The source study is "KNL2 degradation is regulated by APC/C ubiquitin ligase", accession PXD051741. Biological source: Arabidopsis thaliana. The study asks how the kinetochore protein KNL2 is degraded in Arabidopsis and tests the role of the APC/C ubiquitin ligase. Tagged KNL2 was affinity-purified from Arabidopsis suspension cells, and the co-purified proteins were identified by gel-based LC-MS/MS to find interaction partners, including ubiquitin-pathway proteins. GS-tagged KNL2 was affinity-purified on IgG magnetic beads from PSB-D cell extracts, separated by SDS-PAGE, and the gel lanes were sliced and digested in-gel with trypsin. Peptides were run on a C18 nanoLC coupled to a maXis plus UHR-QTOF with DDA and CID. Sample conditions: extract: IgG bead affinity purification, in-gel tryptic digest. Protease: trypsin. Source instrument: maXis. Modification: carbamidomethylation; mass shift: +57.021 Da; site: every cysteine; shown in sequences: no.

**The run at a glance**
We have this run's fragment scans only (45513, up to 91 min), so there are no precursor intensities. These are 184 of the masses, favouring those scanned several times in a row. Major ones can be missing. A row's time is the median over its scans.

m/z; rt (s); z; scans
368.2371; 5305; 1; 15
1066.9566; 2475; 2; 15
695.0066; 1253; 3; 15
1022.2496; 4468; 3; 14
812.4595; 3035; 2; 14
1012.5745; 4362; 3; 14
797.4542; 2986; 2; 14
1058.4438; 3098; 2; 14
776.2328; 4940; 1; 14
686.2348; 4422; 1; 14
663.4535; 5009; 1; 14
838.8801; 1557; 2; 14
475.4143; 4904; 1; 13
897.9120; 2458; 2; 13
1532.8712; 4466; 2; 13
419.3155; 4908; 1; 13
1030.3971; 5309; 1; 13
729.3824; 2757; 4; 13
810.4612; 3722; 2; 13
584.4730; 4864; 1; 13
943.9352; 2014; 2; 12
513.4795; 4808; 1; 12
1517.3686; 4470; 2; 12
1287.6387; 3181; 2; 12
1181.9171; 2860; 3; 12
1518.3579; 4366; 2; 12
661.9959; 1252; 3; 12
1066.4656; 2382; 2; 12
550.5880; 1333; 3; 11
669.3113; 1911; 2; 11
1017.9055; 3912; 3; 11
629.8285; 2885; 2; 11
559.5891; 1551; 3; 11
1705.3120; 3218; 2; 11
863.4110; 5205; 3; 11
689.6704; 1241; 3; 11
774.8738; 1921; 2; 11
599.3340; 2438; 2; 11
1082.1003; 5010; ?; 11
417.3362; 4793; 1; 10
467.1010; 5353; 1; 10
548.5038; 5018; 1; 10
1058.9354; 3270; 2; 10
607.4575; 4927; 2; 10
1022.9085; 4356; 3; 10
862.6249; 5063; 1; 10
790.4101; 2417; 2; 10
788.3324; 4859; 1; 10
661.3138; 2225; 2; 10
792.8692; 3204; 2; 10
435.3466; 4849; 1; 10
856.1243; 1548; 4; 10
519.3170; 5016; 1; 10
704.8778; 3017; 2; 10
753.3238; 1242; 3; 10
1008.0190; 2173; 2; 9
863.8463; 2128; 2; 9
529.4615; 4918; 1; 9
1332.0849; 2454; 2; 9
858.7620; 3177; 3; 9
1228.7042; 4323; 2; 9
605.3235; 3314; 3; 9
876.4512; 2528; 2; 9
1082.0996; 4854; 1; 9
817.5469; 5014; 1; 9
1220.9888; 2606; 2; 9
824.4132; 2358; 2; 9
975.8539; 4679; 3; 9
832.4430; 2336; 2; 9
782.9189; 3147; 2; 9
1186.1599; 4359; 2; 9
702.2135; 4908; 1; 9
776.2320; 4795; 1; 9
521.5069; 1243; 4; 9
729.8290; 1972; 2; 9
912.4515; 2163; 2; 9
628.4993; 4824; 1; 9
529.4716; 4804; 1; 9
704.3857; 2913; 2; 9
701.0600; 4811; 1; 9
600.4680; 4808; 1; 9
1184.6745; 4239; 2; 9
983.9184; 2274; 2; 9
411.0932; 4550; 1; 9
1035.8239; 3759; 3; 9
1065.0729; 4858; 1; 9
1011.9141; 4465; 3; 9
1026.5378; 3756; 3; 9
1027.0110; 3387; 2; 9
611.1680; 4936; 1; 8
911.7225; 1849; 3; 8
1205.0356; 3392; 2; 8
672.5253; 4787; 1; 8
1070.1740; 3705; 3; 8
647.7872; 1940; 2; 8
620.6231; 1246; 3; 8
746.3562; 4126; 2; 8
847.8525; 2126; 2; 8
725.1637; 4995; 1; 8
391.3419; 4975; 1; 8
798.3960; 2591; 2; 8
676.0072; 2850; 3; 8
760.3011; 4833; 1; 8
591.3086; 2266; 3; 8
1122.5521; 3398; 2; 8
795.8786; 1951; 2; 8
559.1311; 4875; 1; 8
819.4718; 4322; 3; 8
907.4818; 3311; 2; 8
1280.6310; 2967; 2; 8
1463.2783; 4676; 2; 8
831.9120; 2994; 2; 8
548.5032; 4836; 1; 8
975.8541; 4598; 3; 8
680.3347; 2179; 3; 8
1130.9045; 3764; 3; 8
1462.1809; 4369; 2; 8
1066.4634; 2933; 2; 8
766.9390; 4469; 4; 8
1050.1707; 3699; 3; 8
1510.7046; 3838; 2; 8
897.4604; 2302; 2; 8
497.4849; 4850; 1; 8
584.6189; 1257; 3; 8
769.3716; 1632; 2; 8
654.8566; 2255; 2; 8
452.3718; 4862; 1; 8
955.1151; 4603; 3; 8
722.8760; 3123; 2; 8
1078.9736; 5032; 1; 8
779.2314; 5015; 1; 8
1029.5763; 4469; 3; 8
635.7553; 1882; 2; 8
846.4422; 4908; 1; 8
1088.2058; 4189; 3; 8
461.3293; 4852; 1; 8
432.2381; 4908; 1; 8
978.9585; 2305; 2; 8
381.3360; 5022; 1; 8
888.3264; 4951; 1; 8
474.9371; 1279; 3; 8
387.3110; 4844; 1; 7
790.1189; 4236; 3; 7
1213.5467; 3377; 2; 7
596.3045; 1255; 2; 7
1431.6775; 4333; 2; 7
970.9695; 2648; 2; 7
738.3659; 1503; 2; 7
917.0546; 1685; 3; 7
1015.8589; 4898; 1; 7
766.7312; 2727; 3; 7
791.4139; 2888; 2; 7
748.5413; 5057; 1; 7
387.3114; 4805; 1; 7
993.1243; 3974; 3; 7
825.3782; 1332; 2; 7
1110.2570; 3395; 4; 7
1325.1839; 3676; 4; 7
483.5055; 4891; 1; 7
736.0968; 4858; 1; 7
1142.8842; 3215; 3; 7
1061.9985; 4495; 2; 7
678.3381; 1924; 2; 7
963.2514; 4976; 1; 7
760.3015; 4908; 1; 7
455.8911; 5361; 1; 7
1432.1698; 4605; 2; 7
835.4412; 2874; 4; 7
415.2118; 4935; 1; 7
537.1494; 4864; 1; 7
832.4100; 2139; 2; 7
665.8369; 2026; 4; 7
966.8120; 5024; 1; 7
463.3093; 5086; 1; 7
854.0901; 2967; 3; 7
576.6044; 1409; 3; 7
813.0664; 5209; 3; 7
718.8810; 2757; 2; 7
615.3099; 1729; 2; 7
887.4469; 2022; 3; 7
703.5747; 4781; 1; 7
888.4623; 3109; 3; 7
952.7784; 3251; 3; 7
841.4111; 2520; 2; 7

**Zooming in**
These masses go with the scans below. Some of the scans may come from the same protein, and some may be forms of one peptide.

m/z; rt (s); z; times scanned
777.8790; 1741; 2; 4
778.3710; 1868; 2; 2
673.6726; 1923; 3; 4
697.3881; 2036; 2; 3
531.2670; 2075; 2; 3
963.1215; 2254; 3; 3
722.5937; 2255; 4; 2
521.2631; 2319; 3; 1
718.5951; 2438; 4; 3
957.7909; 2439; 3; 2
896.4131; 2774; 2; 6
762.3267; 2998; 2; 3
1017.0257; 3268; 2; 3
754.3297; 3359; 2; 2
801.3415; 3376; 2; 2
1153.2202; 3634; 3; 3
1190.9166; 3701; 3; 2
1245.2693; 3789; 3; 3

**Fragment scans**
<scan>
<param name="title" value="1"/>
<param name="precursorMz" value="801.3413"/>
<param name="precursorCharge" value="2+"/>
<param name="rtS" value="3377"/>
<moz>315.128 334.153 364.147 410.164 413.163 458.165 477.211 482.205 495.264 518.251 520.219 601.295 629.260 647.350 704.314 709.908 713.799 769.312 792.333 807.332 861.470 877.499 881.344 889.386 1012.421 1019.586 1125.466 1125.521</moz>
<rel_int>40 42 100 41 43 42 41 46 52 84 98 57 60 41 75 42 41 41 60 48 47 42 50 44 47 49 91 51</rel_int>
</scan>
Fragment matches: y4 = 477.211; b3 = 364.147; b8 = 881.344; b10 = 1125.466; y6-NH3 = 704.314; p-H2O(2+) = 792.333
Match: SFELDSSDPFWSAN
Chance of being right: 0.60
Competing matches: -
Source protein: SEC1 family transport protein SLY1 (SLY1, Q9SL48), if the peptide is right

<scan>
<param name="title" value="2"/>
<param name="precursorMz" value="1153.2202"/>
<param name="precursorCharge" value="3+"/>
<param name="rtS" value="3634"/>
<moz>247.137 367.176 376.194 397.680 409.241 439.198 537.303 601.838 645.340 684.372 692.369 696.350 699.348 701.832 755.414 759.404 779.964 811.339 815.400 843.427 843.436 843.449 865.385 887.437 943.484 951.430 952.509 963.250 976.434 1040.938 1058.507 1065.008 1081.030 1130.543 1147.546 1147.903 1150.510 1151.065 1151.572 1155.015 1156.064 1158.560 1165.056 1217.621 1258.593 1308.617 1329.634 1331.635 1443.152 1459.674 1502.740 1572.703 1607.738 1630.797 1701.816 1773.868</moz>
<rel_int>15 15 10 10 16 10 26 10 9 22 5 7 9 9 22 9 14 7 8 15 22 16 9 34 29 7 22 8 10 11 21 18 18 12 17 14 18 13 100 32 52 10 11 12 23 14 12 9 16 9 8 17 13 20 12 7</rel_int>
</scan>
Fragment matches: y3 = 409.241; y4 = 537.303; y5 = 684.372; y6 = 755.414; y8 = 943.484; y9 = 1058.507; y11 = 1258.593; y12 = 1329.634; y14 = 1572.703; b6 = 645.340; b8 = 887.437; b12 = 1331.635; b15 = 1630.797; b16 = 1701.816; p-NH3(3+) = 1147.546; internal FQY = 439.198
Match: ISTETINQSEVEAVEAALNEAEADTSAFQYVK
Chance of being right: 0.90
Competing matches: -
Source protein: SEC1 family transport protein SLY1 (SLY1, Q9SL48)

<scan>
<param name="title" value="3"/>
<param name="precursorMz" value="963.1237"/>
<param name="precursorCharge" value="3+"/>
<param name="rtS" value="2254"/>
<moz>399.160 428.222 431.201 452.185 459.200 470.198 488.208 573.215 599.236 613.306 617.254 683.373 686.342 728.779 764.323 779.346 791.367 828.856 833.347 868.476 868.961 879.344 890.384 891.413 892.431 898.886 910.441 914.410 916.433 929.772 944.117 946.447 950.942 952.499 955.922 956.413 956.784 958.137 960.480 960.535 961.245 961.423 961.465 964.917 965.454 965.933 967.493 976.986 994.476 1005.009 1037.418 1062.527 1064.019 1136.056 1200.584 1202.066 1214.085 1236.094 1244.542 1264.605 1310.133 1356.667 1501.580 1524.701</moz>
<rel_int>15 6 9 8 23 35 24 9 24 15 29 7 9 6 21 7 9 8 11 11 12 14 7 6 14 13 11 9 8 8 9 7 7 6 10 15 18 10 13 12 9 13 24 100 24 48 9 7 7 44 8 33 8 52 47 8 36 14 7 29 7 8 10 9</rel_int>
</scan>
Fragment matches: y10(2+) = 613.306; y15(2+) = 868.476; y18(2+) = 1005.009; y19(2+) = 1062.527; y20(2+) = 1136.056; y21(2+) = 1200.584; y22(2+) = 1236.094; y23(2+) = 1264.605; b7 = 488.208; b8 = 617.254; b9 = 764.323; b10 = 879.344; b12 = 1037.418; b20(2+) = 950.942; y17-H2O(2+) = 967.493; b6-H2O = 399.160; b7-H2O = 470.198; b8-H2O = 599.236; b19-H2O(2+) = 891.413
Match: TGGGSGAEFDGTDLIGNIHTEHLM(ox)NTVK
Chance of being right: 0.90
Competing matches: -
Source protein: SEC1 family transport protein SLY1 (SLY1, Q9SL48)

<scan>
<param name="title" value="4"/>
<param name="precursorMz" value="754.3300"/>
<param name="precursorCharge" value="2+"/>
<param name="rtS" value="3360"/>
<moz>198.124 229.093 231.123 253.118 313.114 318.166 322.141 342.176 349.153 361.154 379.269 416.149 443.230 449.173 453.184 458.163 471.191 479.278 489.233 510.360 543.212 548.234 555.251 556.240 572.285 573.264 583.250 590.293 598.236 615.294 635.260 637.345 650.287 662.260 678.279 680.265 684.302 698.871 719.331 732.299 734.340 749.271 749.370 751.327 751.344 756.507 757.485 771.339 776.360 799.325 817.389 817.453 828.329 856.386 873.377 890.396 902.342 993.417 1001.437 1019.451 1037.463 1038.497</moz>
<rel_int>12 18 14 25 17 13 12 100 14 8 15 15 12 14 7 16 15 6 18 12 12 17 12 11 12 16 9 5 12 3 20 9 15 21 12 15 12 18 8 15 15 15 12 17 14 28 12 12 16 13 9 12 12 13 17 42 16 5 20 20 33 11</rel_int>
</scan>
Fragment matches: y2 = 253.118; y4 = 471.191; y7 = 732.299; b2 = 229.093; b3 = 342.176; b5 = 590.293; b6 = 719.331; b7 = 776.360; b9 = 890.396; b10 = 1037.463; y3-H2O = 322.141; y4-H2O = 453.184; b5-H2O = 572.285; b5-NH3 = 573.264; b9-NH3 = 873.377; b10-H2O = 1019.451
Match: NNLFTEGGGFMSSF
Chance of being right: 0.99
Competing matches: -
Source protein: SEC1 family transport protein SLY1 (SLY1, Q9SL48)

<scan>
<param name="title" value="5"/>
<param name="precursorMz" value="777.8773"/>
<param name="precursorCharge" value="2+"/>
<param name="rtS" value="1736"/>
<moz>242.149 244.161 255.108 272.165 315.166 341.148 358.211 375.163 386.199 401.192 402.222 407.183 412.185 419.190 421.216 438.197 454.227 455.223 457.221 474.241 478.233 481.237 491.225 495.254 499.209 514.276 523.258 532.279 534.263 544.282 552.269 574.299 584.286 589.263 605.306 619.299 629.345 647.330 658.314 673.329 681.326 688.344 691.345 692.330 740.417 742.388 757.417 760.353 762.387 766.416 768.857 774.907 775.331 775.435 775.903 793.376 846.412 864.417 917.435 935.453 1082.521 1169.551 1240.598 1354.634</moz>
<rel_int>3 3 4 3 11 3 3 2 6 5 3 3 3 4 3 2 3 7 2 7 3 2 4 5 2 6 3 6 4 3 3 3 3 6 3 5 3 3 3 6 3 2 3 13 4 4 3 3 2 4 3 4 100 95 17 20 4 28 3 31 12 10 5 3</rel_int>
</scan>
Fragment matches: y5 = 534.263; y6 = 605.306; y7 = 692.330; y8 = 793.376; y9 = 864.417; y10 = 935.453; y11 = 1082.521; y12 = 1169.551; y13 = 1240.598; y14 = 1354.634; b3 = 315.166; b4 = 386.199; b7 = 691.345; b8 = 762.387; y10-H2O = 917.435; b5-H2O = 455.223; b7-H2O = 673.329; b9-NH3 = 846.412; a4 = 358.211
Match: SLNASFAATSANSASR
Chance of being right: 0.99
Competing matches: -
Source protein: SEC1 family transport protein SLY1 (SLY1, Q9SL48)

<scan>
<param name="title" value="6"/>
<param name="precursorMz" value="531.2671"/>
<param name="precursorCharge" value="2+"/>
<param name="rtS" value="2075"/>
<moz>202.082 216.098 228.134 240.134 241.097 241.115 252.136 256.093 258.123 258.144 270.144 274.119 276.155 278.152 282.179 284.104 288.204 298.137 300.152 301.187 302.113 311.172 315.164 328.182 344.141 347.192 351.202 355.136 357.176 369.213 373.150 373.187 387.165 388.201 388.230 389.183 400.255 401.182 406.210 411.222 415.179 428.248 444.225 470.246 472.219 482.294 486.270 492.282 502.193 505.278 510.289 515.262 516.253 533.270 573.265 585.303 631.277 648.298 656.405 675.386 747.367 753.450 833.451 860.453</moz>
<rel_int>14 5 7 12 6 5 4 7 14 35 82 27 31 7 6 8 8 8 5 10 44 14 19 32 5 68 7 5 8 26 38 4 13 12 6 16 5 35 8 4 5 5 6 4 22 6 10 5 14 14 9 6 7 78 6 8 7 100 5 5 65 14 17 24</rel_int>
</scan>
Fragment matches: y2 = 276.155; y3 = 347.192; y4 = 533.270; y5 = 648.298; y6 = 747.367; y7 = 860.453; b2 = 202.082; b3 = 315.164; y2-H2O = 258.144; y4-H2O = 515.262; y5-NH3 = 631.277; b3-NH3 = 298.137; internal NI = 228.134; internal WA = 258.123; internal DW-CO = 274.119; internal DW = 302.113; internal DWA = 373.150; internal WAE = 387.165; internal VDW = 401.182; internal VDWA = 472.219; internal DWAE = 502.193
Match: SNIVDWAEK
Chance of being right: 0.99
Competing matches: -
Source protein: SEC1 family transport protein SLY1 (SLY1, Q9SL48)

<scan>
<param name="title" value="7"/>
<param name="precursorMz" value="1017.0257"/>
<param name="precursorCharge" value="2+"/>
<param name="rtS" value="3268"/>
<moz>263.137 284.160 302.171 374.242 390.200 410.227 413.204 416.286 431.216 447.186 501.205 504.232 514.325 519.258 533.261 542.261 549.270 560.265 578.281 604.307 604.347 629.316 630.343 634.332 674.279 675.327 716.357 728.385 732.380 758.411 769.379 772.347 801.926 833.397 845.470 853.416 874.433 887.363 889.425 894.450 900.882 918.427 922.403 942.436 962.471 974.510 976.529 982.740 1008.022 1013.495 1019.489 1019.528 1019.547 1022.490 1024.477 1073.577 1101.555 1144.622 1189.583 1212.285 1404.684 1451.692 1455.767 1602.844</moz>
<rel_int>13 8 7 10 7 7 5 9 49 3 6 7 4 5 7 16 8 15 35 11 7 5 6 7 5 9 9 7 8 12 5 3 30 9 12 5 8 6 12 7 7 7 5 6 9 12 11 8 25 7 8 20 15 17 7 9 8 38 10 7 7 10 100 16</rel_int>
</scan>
Fragment matches: y3 = 374.242; y6 = 732.380; y7 = 845.470; y8 = 974.510; y9 = 1073.577; y10 = 1144.622; y13 = 1455.767; y13(2+) = 728.385; y14 = 1602.844; y14(2+) = 801.926; b3 = 302.171; b4 = 431.216; b5 = 578.281; b6 = 675.327; b8 = 889.425; b3-H2O = 284.160; b4-H2O = 413.204; b5-H2O = 560.265; b7-H2O = 772.347; p-H2O(2+) = 1008.022; internal LEF = 390.200
Match: STLEFPDVAVEIETQLNK
Chance of being right: 0.99
Competing matches: -
Source protein: SEC1 family transport protein SLY1 (SLY1, Q9SL48)

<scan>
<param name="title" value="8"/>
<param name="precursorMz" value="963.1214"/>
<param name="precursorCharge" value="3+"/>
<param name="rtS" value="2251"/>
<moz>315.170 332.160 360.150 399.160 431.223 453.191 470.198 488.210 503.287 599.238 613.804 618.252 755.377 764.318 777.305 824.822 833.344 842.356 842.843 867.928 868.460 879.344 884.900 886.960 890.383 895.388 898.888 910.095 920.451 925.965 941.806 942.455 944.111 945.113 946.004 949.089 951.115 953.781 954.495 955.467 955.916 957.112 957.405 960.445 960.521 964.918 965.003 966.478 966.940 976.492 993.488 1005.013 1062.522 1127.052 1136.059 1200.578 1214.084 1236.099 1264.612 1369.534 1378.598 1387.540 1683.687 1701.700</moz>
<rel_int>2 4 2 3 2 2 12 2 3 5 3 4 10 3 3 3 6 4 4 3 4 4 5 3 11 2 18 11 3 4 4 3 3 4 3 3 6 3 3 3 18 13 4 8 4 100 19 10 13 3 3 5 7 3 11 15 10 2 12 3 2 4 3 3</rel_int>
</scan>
Same precursor as scan 3 and at about the same time. Recurring here: that scan's b10, y15(2+), y18(2+), y19(2+), y20(2+), y21(2+), y22(2+) and y23(2+).
Fragment matches: y13(2+) = 755.377; y15(2+) = 868.460; y16(2+) = 925.965; y17(2+) = 976.492; y18(2+) = 1005.013; y19(2+) = 1062.522; y20(2+) = 1136.059; y21(2+) = 1200.578; y22(2+) = 1236.099; y23(2+) = 1264.612; b5 = 360.150; b7 = 488.210; b9 = 764.318; b10 = 879.344; b15 = 1378.598; y20-H2O(2+) = 1127.052; b6-H2O = 399.160; b7-H2O = 470.198; b8-H2O = 599.238; p-H2O(3+) = 957.112
Match: TGGGSGAEFDGTDLIGNIHTEHLM(ox)NTVK
Chance of being right: 0.90
Competing matches: -
Source protein: SEC1 family transport protein SLY1 (SLY1, Q9SL48)

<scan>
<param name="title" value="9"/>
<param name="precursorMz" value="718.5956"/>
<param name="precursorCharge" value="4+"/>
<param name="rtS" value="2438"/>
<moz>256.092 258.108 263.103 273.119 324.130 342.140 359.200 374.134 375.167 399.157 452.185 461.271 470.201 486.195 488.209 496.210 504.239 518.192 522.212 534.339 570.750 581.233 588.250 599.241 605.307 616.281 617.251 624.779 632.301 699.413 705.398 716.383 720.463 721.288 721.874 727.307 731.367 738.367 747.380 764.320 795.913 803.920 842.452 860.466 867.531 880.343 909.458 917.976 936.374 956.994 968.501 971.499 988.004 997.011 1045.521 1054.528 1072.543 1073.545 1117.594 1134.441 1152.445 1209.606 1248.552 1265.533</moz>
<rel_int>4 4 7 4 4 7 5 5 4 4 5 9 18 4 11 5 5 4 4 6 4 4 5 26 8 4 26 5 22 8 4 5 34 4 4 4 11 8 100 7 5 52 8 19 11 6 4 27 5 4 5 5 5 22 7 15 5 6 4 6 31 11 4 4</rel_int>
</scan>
Relative to scan 8, this peptide measures about 15.99 Da lighter. Shared peaks include scan 8's b7 and b9. Shifted by that mass, divided by the ion's charge: scan 8's y13(2+) to 747.380, y15(2+) to 860.466, y16(2+) to 917.976, y17(2+) to 968.501, y18(2+) to 997.011.
Fragment matches: y4 = 461.271; y6 = 705.398; y7 = 842.452; y8 = 971.499; y9 = 1072.543; y10 = 1209.606; y10(2+) = 605.307; y13(2+) = 747.380; y14(2+) = 803.920; y15(2+) = 860.466; y16(2+) = 917.976; y17(2+) = 968.501; y18(2+) = 997.011; y19(2+) = 1054.528; b4 = 273.119; b7 = 488.209; b8 = 617.251; b9 = 764.320; b11 = 936.374; b13 = 1152.445; b14 = 1265.533; y13-H2O(2+) = 738.367; y16-NH3(2+) = 909.458; y18-H2O(2+) = 988.004; y19-H2O(2+) = 1045.521; b5-H2O = 342.140; b7-H2O = 470.201; b8-H2O = 599.241; b13-H2O = 1134.441; internal GAE = 258.108; internal FD = 263.103; y9 13C = 1073.545
Match: TGGGSGAEFDGTDLIGNIHTEHLMNTVK
Chance of being right: 0.99
Competing matches: -
Source protein: SEC1 family transport protein SLY1 (SLY1, Q9SL48)

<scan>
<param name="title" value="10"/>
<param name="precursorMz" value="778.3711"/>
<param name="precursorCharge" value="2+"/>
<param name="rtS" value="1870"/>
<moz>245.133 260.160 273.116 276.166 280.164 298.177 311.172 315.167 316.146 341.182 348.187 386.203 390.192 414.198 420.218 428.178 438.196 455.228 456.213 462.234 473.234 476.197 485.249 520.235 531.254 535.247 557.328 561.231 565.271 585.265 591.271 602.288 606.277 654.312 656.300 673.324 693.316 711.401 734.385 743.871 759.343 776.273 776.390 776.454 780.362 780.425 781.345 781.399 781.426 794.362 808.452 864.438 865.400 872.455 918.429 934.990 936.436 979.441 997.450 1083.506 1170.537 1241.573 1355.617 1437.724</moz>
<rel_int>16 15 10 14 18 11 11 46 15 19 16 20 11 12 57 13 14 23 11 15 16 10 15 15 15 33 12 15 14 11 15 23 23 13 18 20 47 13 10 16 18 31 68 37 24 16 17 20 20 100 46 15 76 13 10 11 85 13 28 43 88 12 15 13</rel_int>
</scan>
Compared with scan 5, the neutral mass is about 0.99 Da heavier. The peaks in common include that scan's b3 and b4. Moved by the same mass: that scan's y5 to 535.247, y7 to 693.316, y8 to 794.362, y9 to 865.400, y10 to 936.436.
Fragment matches: y4 = 420.218; y5 = 535.247; y7 = 693.316; y8 = 794.362; y9 = 865.400; y10 = 936.436; y11 = 1083.506; y12 = 1170.537; y13 = 1241.573; y14 = 1355.617; b3 = 315.167; b4 = 386.203; b5 = 473.234; y10-H2O = 918.429; b5-H2O = 455.228; b5-NH3 = 456.213; b6-H2O = 602.288; b7-H2O = 673.324; internal NAS = 273.116
Match: SLNASFAATSAN(deam)SASR
Chance of being right: 0.99
Competing matches: -
Source protein: SEC1 family transport protein SLY1 (SLY1, Q9SL48)

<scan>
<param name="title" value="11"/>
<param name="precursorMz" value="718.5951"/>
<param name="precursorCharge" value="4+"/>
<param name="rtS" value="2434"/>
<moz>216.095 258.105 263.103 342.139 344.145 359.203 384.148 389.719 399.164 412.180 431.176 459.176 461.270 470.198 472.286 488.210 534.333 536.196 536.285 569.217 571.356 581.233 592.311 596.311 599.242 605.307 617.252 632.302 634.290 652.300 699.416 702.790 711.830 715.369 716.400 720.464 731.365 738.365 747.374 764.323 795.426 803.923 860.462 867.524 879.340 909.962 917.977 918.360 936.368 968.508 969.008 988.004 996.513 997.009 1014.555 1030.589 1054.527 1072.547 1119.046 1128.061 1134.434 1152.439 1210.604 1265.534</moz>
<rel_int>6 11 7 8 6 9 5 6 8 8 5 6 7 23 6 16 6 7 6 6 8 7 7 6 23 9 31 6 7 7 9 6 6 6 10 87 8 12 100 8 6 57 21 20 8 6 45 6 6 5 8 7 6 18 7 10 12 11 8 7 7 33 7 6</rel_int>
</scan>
The same precursor as scan 9 and at about the same time. Shared peaks include scan 9's y10(2+), y13(2+), y14(2+), y15(2+), y16(2+), y17(2+), y18(2+) and y19(2+).
Fragment matches: y4 = 461.270; y5 = 592.311; y9 = 1072.547; y10(2+) = 605.307; y13(2+) = 747.374; y14(2+) = 803.923; y14(3+) = 536.285; y15(2+) = 860.462; y16(2+) = 917.977; y17(2+) = 968.508; y18(2+) = 997.009; y19(2+) = 1054.527; y20(2+) = 1128.061; b3 = 216.095; b7 = 488.210; b8 = 617.252; b9 = 764.323; b10 = 879.340; b11 = 936.368; b13 = 1152.439; b14 = 1265.534; y13-H2O(2+) = 738.365; y18-H2O(2+) = 988.004; y20-H2O(2+) = 1119.046; b5-H2O = 342.139; b6-H2O = 399.164; b7-H2O = 470.198; b8-H2O = 599.242; b11-H2O = 918.360; b13-H2O = 1134.434; internal FD = 263.103; y17(2+) 13C = 969.008
Match: TGGGSGAEFDGTDLIGNIHTEHLMNTVK
Chance of being right: 0.99
Competing matches: -
Source protein: SEC1 family transport protein SLY1 (SLY1, Q9SL48)

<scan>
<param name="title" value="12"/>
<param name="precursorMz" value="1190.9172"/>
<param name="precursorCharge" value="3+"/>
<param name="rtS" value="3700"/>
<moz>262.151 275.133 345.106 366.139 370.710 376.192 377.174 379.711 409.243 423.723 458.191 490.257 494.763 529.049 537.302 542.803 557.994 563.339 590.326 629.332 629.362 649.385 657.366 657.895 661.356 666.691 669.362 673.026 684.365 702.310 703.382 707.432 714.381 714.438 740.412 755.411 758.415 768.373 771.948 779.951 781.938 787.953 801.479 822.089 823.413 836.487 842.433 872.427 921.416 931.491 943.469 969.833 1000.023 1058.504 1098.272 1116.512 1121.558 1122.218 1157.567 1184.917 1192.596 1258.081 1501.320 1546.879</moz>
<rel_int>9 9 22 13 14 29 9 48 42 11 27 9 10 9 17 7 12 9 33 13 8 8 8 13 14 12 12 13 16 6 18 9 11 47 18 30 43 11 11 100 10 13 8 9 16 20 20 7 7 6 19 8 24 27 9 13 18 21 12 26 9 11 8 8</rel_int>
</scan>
Relative to scan 2, the neutral mass is about 113.09 Da heavier. The peaks in common include scan 2's y3, y4, y5, y6, y8 and y9. Shifted by that mass: scan 2's b6 to 758.415 (b7 here).
Fragment matches: y3 = 409.243; y4 = 537.302; y5 = 684.365; y6 = 755.411; y7 = 842.433; y8 = 943.469; y9 = 1058.504; b7 = 758.415; b7-H2O = 740.412; p-H2O(3+) = 1184.917
Match: LISTETINQSEVEAVEAALNEAEADTSAFQYVK
Chance of being right: 0.60
Competing matches: -
Source protein: SEC1 family transport protein SLY1 (SLY1, Q9SL48), if the peptide is right

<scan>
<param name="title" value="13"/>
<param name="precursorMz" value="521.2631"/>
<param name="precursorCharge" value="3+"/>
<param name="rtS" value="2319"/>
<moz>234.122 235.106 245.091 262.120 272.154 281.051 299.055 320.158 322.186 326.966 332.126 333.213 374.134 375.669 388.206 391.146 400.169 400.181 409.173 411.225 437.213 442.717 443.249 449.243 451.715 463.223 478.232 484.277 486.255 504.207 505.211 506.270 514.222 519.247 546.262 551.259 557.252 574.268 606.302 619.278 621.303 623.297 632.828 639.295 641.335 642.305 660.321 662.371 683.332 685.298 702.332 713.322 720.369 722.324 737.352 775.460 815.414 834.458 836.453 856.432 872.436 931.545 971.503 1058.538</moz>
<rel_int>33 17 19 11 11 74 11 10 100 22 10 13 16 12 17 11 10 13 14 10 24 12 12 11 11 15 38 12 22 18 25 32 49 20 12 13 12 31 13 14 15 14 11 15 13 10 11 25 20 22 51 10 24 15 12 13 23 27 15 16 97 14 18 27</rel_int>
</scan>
Fragment matches: y2 = 322.186; y3 = 437.213; y4 = 574.268; y5 = 702.332; y6 = 815.414; y7 = 872.436; y8 = 971.503; y8(2+) = 486.255; y9 = 1058.538; b2 = 262.120; y4-NH3 = 557.252; y5-NH3 = 685.298; b2-NH3 = 245.091; b3-NH3 = 374.134; a2 = 234.122
Match: NFELSVGIQHDFR
Chance of being right: 0.99
Competing matches: -
Source protein: SEC1 family transport protein SLY1 (SLY1, Q9SL48)

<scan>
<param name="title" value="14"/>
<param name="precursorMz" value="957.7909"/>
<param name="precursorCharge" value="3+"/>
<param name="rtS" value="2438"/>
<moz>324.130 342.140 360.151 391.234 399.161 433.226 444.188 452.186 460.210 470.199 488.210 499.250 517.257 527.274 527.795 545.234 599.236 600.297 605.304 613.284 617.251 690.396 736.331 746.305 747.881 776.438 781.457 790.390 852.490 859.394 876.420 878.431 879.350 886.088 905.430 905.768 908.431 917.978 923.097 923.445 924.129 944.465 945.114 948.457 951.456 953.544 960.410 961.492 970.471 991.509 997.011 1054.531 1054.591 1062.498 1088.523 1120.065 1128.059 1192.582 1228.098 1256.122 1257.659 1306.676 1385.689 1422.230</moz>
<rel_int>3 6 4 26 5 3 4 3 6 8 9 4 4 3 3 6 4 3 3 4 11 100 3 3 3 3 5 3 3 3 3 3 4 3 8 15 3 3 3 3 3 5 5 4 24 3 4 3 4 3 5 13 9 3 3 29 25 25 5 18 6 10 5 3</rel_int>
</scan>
Same neutral mass as scan 11, in a different charge state and at about the same time. The peaks in common include that scan's b7, b8, b10, y10(2+), y16(2+), y18(2+), y19(2+) and y20(2+).
Fragment matches: y10(2+) = 605.304; y16(2+) = 917.978; y18(2+) = 997.011; y19(2+) = 1054.531; y20(2+) = 1128.059; y21(2+) = 1192.582; y22(2+) = 1228.098; y25(3+) = 886.088; b5 = 360.151; b7 = 488.210; b8 = 617.251; b10 = 879.350; b5-H2O = 342.140; b6-H2O = 399.161; b7-H2O = 470.199; b8-H2O = 599.236; b9-H2O = 746.305
Match: TGGGSGAEFDGTDLIGNIHTEHLMNTVK
Chance of being right: 0.90
Competing matches: -
Source protein: SEC1 family transport protein SLY1 (SLY1, Q9SL48)

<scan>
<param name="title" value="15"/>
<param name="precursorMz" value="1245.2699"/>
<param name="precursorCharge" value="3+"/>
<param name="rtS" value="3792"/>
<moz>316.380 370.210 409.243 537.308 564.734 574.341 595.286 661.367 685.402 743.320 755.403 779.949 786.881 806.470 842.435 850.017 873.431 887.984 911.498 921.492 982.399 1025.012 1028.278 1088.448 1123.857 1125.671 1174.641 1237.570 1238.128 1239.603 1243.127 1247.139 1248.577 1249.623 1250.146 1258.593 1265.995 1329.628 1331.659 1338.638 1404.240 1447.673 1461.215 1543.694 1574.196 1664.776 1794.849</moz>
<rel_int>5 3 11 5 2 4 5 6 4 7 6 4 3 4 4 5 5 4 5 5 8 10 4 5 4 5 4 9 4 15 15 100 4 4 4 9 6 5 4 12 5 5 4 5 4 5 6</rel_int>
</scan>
Compared with scan 2, this peptide measures about 276.15 Da heavier. The peaks in common include that scan's y3, y4, y6, y11 and y12. Moved by the same mass: scan 2's b6 to 921.492 (b8 here).
Fragment matches: y3 = 409.243; y4 = 537.308; y6 = 755.403; y7 = 842.435; y11 = 1258.593; y12 = 1329.628; b8 = 921.492; p-NH3(3+) = 1239.603
Match: YLISTETINQSEVEAVEAALNEAEADTSAFQYVK
Chance of being right: 0.60
Competing matches: -
Source protein: SEC1 family transport protein SLY1 (SLY1, Q9SL48), if the peptide is right

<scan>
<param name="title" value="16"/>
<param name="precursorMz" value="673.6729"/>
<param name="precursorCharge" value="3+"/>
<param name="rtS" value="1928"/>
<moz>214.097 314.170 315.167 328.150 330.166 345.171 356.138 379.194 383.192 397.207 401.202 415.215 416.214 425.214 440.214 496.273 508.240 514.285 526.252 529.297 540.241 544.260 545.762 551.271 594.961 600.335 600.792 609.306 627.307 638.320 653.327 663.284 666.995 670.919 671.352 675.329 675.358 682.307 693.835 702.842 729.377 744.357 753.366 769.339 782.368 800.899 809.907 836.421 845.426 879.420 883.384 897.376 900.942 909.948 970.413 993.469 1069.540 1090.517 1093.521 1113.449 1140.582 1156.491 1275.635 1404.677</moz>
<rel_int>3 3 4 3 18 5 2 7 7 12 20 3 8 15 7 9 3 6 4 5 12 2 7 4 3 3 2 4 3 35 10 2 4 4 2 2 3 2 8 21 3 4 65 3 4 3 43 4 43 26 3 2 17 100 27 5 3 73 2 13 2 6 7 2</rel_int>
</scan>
Fragment matches: y3 = 425.214; y4 = 540.241; y5 = 653.327; y6 = 782.368; y7 = 879.420; y7(2+) = 440.214; y8 = 993.469; y9 = 1090.517; y9(2+) = 545.762; y11 = 1275.635; y11(2+) = 638.320; y12 = 1404.677; y12(2+) = 702.842; y13(2+) = 753.366; y14(2+) = 809.907; y15(2+) = 845.426; y16(2+) = 909.948; b3 = 330.166; b4 = 401.202; b5 = 514.285; b11 = 1140.582; y12-H2O(2+) = 693.835; y13-H2O(2+) = 744.357; y14-H2O(2+) = 800.899; y15-H2O(2+) = 836.421; y16-H2O(2+) = 900.942; b4-H2O = 383.192; b5-H2O = 496.273; b13-NH3(2+) = 675.329; internal EAL = 314.170; internal EGK = 315.167; internal TEGK = 416.214
Match: TVEALTEGKPNPEIDSYR
Chance of being right: 0.99
Competing matches: -
Source protein: SEC1 family transport protein SLY1 (SLY1, Q9SL48)

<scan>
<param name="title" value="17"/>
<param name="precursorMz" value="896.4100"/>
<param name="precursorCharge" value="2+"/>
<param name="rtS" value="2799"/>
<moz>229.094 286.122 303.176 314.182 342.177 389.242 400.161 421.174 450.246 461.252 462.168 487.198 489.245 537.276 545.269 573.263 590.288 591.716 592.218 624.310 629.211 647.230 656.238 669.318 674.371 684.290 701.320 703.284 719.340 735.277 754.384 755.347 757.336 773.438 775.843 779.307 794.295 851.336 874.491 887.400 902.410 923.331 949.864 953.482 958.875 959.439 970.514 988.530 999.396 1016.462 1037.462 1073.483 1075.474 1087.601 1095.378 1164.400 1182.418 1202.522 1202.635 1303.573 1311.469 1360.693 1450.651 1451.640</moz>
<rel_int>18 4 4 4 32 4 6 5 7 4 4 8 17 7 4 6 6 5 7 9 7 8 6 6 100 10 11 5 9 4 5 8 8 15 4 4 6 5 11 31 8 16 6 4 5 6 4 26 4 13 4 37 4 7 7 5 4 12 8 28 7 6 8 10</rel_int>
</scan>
Relative to scan 4, the neutral mass is about 284.16 Da heavier. The peaks in common include that scan's b2, b3, b5, b6 and b10. Shifted by that mass: scan 4's y2 to 537.276 (y4 here), y4 to 755.347 (y6 here), y7 to 1016.462 (y9 here).
Fragment matches: y2 = 303.176; y3 = 450.246; y4 = 537.276; y5 = 624.310; y6 = 755.347; y7 = 902.410; y8 = 959.439; y9 = 1016.462; y10 = 1073.483; y11 = 1202.522; y12 = 1303.573; y13 = 1450.651; b2 = 229.094; b3 = 342.177; b4 = 489.245; b5 = 590.288; b6 = 719.340; b10 = 1037.462; b5-NH3 = 573.263; b6-H2O = 701.320; a3 = 314.182; a4 = 461.252; p-H2O(2+) = 887.400
Match: NNLFTEGGGFMSSFQR
Chance of being right: 0.99
Competing matches: -
Source protein: SEC1 family transport protein SLY1 (SLY1, Q9SL48)

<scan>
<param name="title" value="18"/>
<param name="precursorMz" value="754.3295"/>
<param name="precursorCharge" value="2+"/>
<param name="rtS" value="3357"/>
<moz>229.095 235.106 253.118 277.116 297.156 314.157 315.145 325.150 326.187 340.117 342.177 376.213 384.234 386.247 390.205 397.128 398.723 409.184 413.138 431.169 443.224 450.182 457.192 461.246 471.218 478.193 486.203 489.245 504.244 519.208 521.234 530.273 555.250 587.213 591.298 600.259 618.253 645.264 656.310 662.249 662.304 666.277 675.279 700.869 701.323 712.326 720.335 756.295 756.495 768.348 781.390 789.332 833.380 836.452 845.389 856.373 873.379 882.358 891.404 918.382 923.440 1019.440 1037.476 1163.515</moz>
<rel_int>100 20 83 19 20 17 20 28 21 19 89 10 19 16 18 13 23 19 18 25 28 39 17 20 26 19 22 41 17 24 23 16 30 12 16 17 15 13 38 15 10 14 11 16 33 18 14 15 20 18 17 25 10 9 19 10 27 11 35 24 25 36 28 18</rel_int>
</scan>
Same precursor as scan 4 and at about the same time. The peaks in common include that scan's b2, b3, b10 and y2.
Fragment matches: y2 = 253.118; y5 = 618.253; y6 = 675.279; y8 = 789.332; y9 = 918.382; b2 = 229.095; b3 = 342.177; b4 = 489.245; b8 = 833.380; b10 = 1037.476; y2-H2O = 235.106; y5-H2O = 600.259; b3-NH3 = 325.150; b6-H2O = 701.323; b9-NH3 = 873.379; b10-H2O = 1019.440
Match: NNLFTEGGGFMSSF
Chance of being right: 0.99
Competing matches: -
Source protein: SEC1 family transport protein SLY1 (SLY1, Q9SL48)

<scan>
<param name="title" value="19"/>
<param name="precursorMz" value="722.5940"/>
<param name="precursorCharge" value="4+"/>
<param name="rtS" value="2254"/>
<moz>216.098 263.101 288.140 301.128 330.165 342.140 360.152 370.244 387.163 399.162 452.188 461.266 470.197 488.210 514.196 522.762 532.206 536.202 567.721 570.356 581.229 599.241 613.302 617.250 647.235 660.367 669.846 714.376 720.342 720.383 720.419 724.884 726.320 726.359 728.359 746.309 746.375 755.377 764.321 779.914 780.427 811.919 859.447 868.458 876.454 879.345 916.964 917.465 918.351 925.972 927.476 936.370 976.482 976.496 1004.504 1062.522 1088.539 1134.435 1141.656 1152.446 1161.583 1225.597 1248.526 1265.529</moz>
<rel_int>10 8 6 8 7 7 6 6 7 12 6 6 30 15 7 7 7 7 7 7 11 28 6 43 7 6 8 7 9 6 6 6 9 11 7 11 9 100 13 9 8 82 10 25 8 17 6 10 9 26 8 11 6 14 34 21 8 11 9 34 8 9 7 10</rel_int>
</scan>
Same neutral mass as scan 3, in a different charge state and at about the same time. The peaks in common include scan 3's b7, b8, b9, b10, y10(2+), y15(2+) and y19(2+).
Fragment matches: y4 = 461.266; y9 = 1088.539; y10 = 1225.597; y10(2+) = 613.302; y11(2+) = 669.846; y13(2+) = 755.377; y14(2+) = 811.919; y15(2+) = 868.458; y16(2+) = 925.972; y17(2+) = 976.496; y19(2+) = 1062.522; b3 = 216.098; b5 = 360.152; b7 = 488.210; b8 = 617.250; b9 = 764.321; b10 = 879.345; b11 = 936.370; b13 = 1152.446; b14 = 1265.529; y13-H2O(2+) = 746.375; y14-CH4SO(2+) = 779.914; y15-H2O(2+) = 859.447; y16-H2O(2+) = 916.964; y16-NH3(2+) = 917.465; b5-H2O = 342.140; b6-H2O = 399.162; b7-H2O = 470.197; b8-H2O = 599.241; b9-H2O = 746.309; b11-H2O = 918.351; b13-H2O = 1134.435; internal FD = 263.101; internal TDL = 330.165
Match: TGGGSGAEFDGTDLIGNIHTEHLM(ox)NTVK
Chance of being right: 0.99
Competing matches: -
Source protein: SEC1 family transport protein SLY1 (SLY1, Q9SL48)

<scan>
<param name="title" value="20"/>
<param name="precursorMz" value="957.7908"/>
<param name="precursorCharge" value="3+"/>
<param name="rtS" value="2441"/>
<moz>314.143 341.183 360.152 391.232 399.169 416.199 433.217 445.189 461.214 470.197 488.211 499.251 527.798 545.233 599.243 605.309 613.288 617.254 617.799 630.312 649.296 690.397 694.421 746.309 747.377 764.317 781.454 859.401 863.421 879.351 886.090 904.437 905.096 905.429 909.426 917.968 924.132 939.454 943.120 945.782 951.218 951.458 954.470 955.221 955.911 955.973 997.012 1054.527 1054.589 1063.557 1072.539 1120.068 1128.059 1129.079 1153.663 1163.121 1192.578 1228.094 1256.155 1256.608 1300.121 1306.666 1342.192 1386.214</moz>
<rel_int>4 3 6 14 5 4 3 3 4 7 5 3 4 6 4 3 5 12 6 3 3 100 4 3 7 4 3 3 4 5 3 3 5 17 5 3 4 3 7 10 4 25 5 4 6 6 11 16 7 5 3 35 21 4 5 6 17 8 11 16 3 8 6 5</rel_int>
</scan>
Same precursor as scan 14 and at about the same time. Recurring here: scan 14's y10(2+), y16(2+), y18(2+), y19(2+), y20(2+), y21(2+), y22(2+) and y25(3+).
Fragment matches: y9 = 1072.539; y10(2+) = 605.309; y13(2+) = 747.377; y16(2+) = 917.968; y18(2+) = 997.012; y19(2+) = 1054.527; y20(2+) = 1128.059; y21(2+) = 1192.578; y22(2+) = 1228.094; y23(2+) = 1256.608; y24(2+) = 1300.121; y25(3+) = 886.090; y26(3+) = 905.096; b5 = 360.152; b7 = 488.211; b8 = 617.254; b9 = 764.317; b10 = 879.351; y8-NH3 = 954.470; b6-H2O = 399.169; b7-H2O = 470.197; b8-H2O = 599.243; b9-H2O = 746.309
Match: TGGGSGAEFDGTDLIGNIHTEHLMNTVK
Chance of being right: 0.90
Competing matches: -
Source protein: SEC1 family transport protein SLY1 (SLY1, Q9SL48)

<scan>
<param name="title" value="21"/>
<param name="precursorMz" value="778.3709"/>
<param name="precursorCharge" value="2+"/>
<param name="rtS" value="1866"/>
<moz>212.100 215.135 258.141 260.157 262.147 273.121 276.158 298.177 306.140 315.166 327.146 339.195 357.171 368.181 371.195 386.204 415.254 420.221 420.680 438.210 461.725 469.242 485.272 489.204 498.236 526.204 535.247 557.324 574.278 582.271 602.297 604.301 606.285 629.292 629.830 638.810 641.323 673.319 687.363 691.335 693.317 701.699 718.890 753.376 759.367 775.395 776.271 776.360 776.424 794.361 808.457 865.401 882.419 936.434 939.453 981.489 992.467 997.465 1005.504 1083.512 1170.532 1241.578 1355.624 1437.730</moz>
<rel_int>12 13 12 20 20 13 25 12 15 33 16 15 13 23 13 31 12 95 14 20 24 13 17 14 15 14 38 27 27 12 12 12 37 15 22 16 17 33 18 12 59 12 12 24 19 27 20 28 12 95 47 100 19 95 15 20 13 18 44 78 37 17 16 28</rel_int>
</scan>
Same precursor as scan 10 and at about the same time. Recurring here: that scan's y7, y8, y9, y10, y11, y12, y13 and y14.
Fragment matches: y2 = 262.147; y4 = 420.221; y5 = 535.247; y6 = 606.285; y7 = 693.317; y8 = 794.361; y9 = 865.401; y10 = 936.434; y11 = 1083.512; y12 = 1170.532; y13 = 1241.578; y14 = 1355.624; b3 = 315.166; b4 = 386.204; b7 = 691.335; y8-H2O = 776.360; b6-H2O = 602.297; internal NAS = 273.121
Match: SLNASFAATSAN(deam)SASR
Chance of being right: 0.99
Competing matches: -
Source protein: SEC1 family transport protein SLY1 (SLY1, Q9SL48)

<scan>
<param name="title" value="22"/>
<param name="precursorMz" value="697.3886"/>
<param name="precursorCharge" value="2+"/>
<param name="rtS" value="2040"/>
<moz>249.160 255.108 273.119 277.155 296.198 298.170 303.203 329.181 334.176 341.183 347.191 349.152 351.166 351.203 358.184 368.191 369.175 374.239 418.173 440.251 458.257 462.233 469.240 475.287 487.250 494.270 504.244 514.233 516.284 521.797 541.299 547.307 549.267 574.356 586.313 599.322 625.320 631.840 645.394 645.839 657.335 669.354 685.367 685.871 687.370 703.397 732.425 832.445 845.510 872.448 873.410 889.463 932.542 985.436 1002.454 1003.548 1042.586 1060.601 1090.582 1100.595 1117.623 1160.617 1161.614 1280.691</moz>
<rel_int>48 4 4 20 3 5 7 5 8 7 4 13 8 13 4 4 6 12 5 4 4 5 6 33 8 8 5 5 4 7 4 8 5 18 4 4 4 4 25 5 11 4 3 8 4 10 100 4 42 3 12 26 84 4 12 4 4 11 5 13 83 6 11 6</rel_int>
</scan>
Fragment matches: y3 = 303.203; y4 = 374.239; y5 = 475.287; y6 = 574.356; y7 = 645.394; y8 = 732.425; y9 = 845.510; y10 = 932.542; y11 = 1060.601; y12 = 1117.623; y13 = 1280.691; b2 = 277.155; b3 = 334.176; b4 = 462.233; b5 = 549.267; y5-NH3 = 458.257; y11-H2O = 1042.586; y11-H2O(2+) = 521.797; y12-NH3 = 1100.595; y13-H2O(2+) = 631.840; a2 = 249.160; internal GQS-H2O = 255.108; internal GQS = 273.119; internal QSI = 329.181; internal YGQ = 349.152
Match: LYGQSISAVTAGVK
Chance of being right: 0.99
Competing matches: -
Source protein: SEC1 family transport protein SLY1 (SLY1, Q9SL48)

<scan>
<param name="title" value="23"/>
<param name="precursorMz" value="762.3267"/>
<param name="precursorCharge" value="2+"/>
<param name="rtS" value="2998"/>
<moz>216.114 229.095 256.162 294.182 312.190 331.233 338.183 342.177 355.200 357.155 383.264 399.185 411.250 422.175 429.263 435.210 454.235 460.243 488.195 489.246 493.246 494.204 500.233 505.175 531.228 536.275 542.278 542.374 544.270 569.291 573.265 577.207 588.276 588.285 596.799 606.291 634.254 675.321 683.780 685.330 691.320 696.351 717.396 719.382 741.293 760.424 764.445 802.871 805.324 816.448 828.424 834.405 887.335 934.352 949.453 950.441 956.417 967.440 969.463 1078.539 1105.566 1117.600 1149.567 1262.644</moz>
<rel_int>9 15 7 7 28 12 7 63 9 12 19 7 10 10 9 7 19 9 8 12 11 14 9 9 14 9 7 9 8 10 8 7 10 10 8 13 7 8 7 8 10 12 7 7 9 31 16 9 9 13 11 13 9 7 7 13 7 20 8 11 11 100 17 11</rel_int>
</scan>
Compared with scan 18, this peptide measures about 15.99 Da heavier. The peaks in common include scan 18's b2, b3 and b4. Moved by the same mass: scan 18's y5 to 634.254, y8 to 805.324.
Fragment matches: y5 = 634.254; y8 = 805.324; y9 = 934.352; b2 = 229.095; b3 = 342.177; b4 = 489.246; b5-NH3 = 573.265
Match: NNLFTEGGGFM(ox)SSF
Chance of being right: 0.80
Competing matches: -
Source protein: SEC1 family transport protein SLY1 (SLY1, Q9SL48), if the peptide is right

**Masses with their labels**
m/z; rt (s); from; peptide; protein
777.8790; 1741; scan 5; SLNASFAATSANSASR; SLY1
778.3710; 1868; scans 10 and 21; SLNASFAATSAN(deam)SASR; SLY1
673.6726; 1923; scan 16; TVEALTEGKPNPEIDSYR; SLY1
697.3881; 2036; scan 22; LYGQSISAVTAGVK; SLY1
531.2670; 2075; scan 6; SNIVDWAEK; SLY1
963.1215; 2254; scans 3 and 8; TGGGSGAEFDGTDLIGNIHTEHLM(ox)NTVK; SLY1
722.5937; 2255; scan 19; TGGGSGAEFDGTDLIGNIHTEHLM(ox)NTVK; SLY1
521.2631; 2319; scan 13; NFELSVGIQHDFR; SLY1
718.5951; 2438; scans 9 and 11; TGGGSGAEFDGTDLIGNIHTEHLMNTVK; SLY1
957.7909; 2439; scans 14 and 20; TGGGSGAEFDGTDLIGNIHTEHLMNTVK; SLY1
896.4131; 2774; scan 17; NNLFTEGGGFMSSFQR; SLY1
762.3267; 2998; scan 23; NNLFTEGGGFM(ox)SSF (uncertain); SLY1, if the peptide is right
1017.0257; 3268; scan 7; STLEFPDVAVEIETQLNK; SLY1
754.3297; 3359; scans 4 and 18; NNLFTEGGGFMSSF; SLY1
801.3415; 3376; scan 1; SFELDSSDPFWSAN (uncertain); SLY1, if the peptide is right
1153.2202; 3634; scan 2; ISTETINQSEVEAVEAALNEAEADTSAFQYVK; SLY1
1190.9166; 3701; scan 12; LISTETINQSEVEAVEAALNEAEADTSAFQYVK (uncertain); SLY1, if the peptide is right
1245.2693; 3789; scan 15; YLISTETINQSEVEAVEAALNEAEADTSAFQYVK (uncertain); SLY1, if the peptide is right

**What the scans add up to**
- Scans 2, 3, 4, 5, 6, 7, 8, 9, 10, 11, 13, 14, 16, 17, 18, 19, 20, 21 and 22: 10 peptides of SEC1 family transport protein SLY1 (SLY1, Q9SL48). These scans cover residues 224-239, 248-260, 301-318, 330-357, 431-462, 466-504 and 518-535 of its 627 residues. Scans 1, 12, 15 and 23 may belong here too.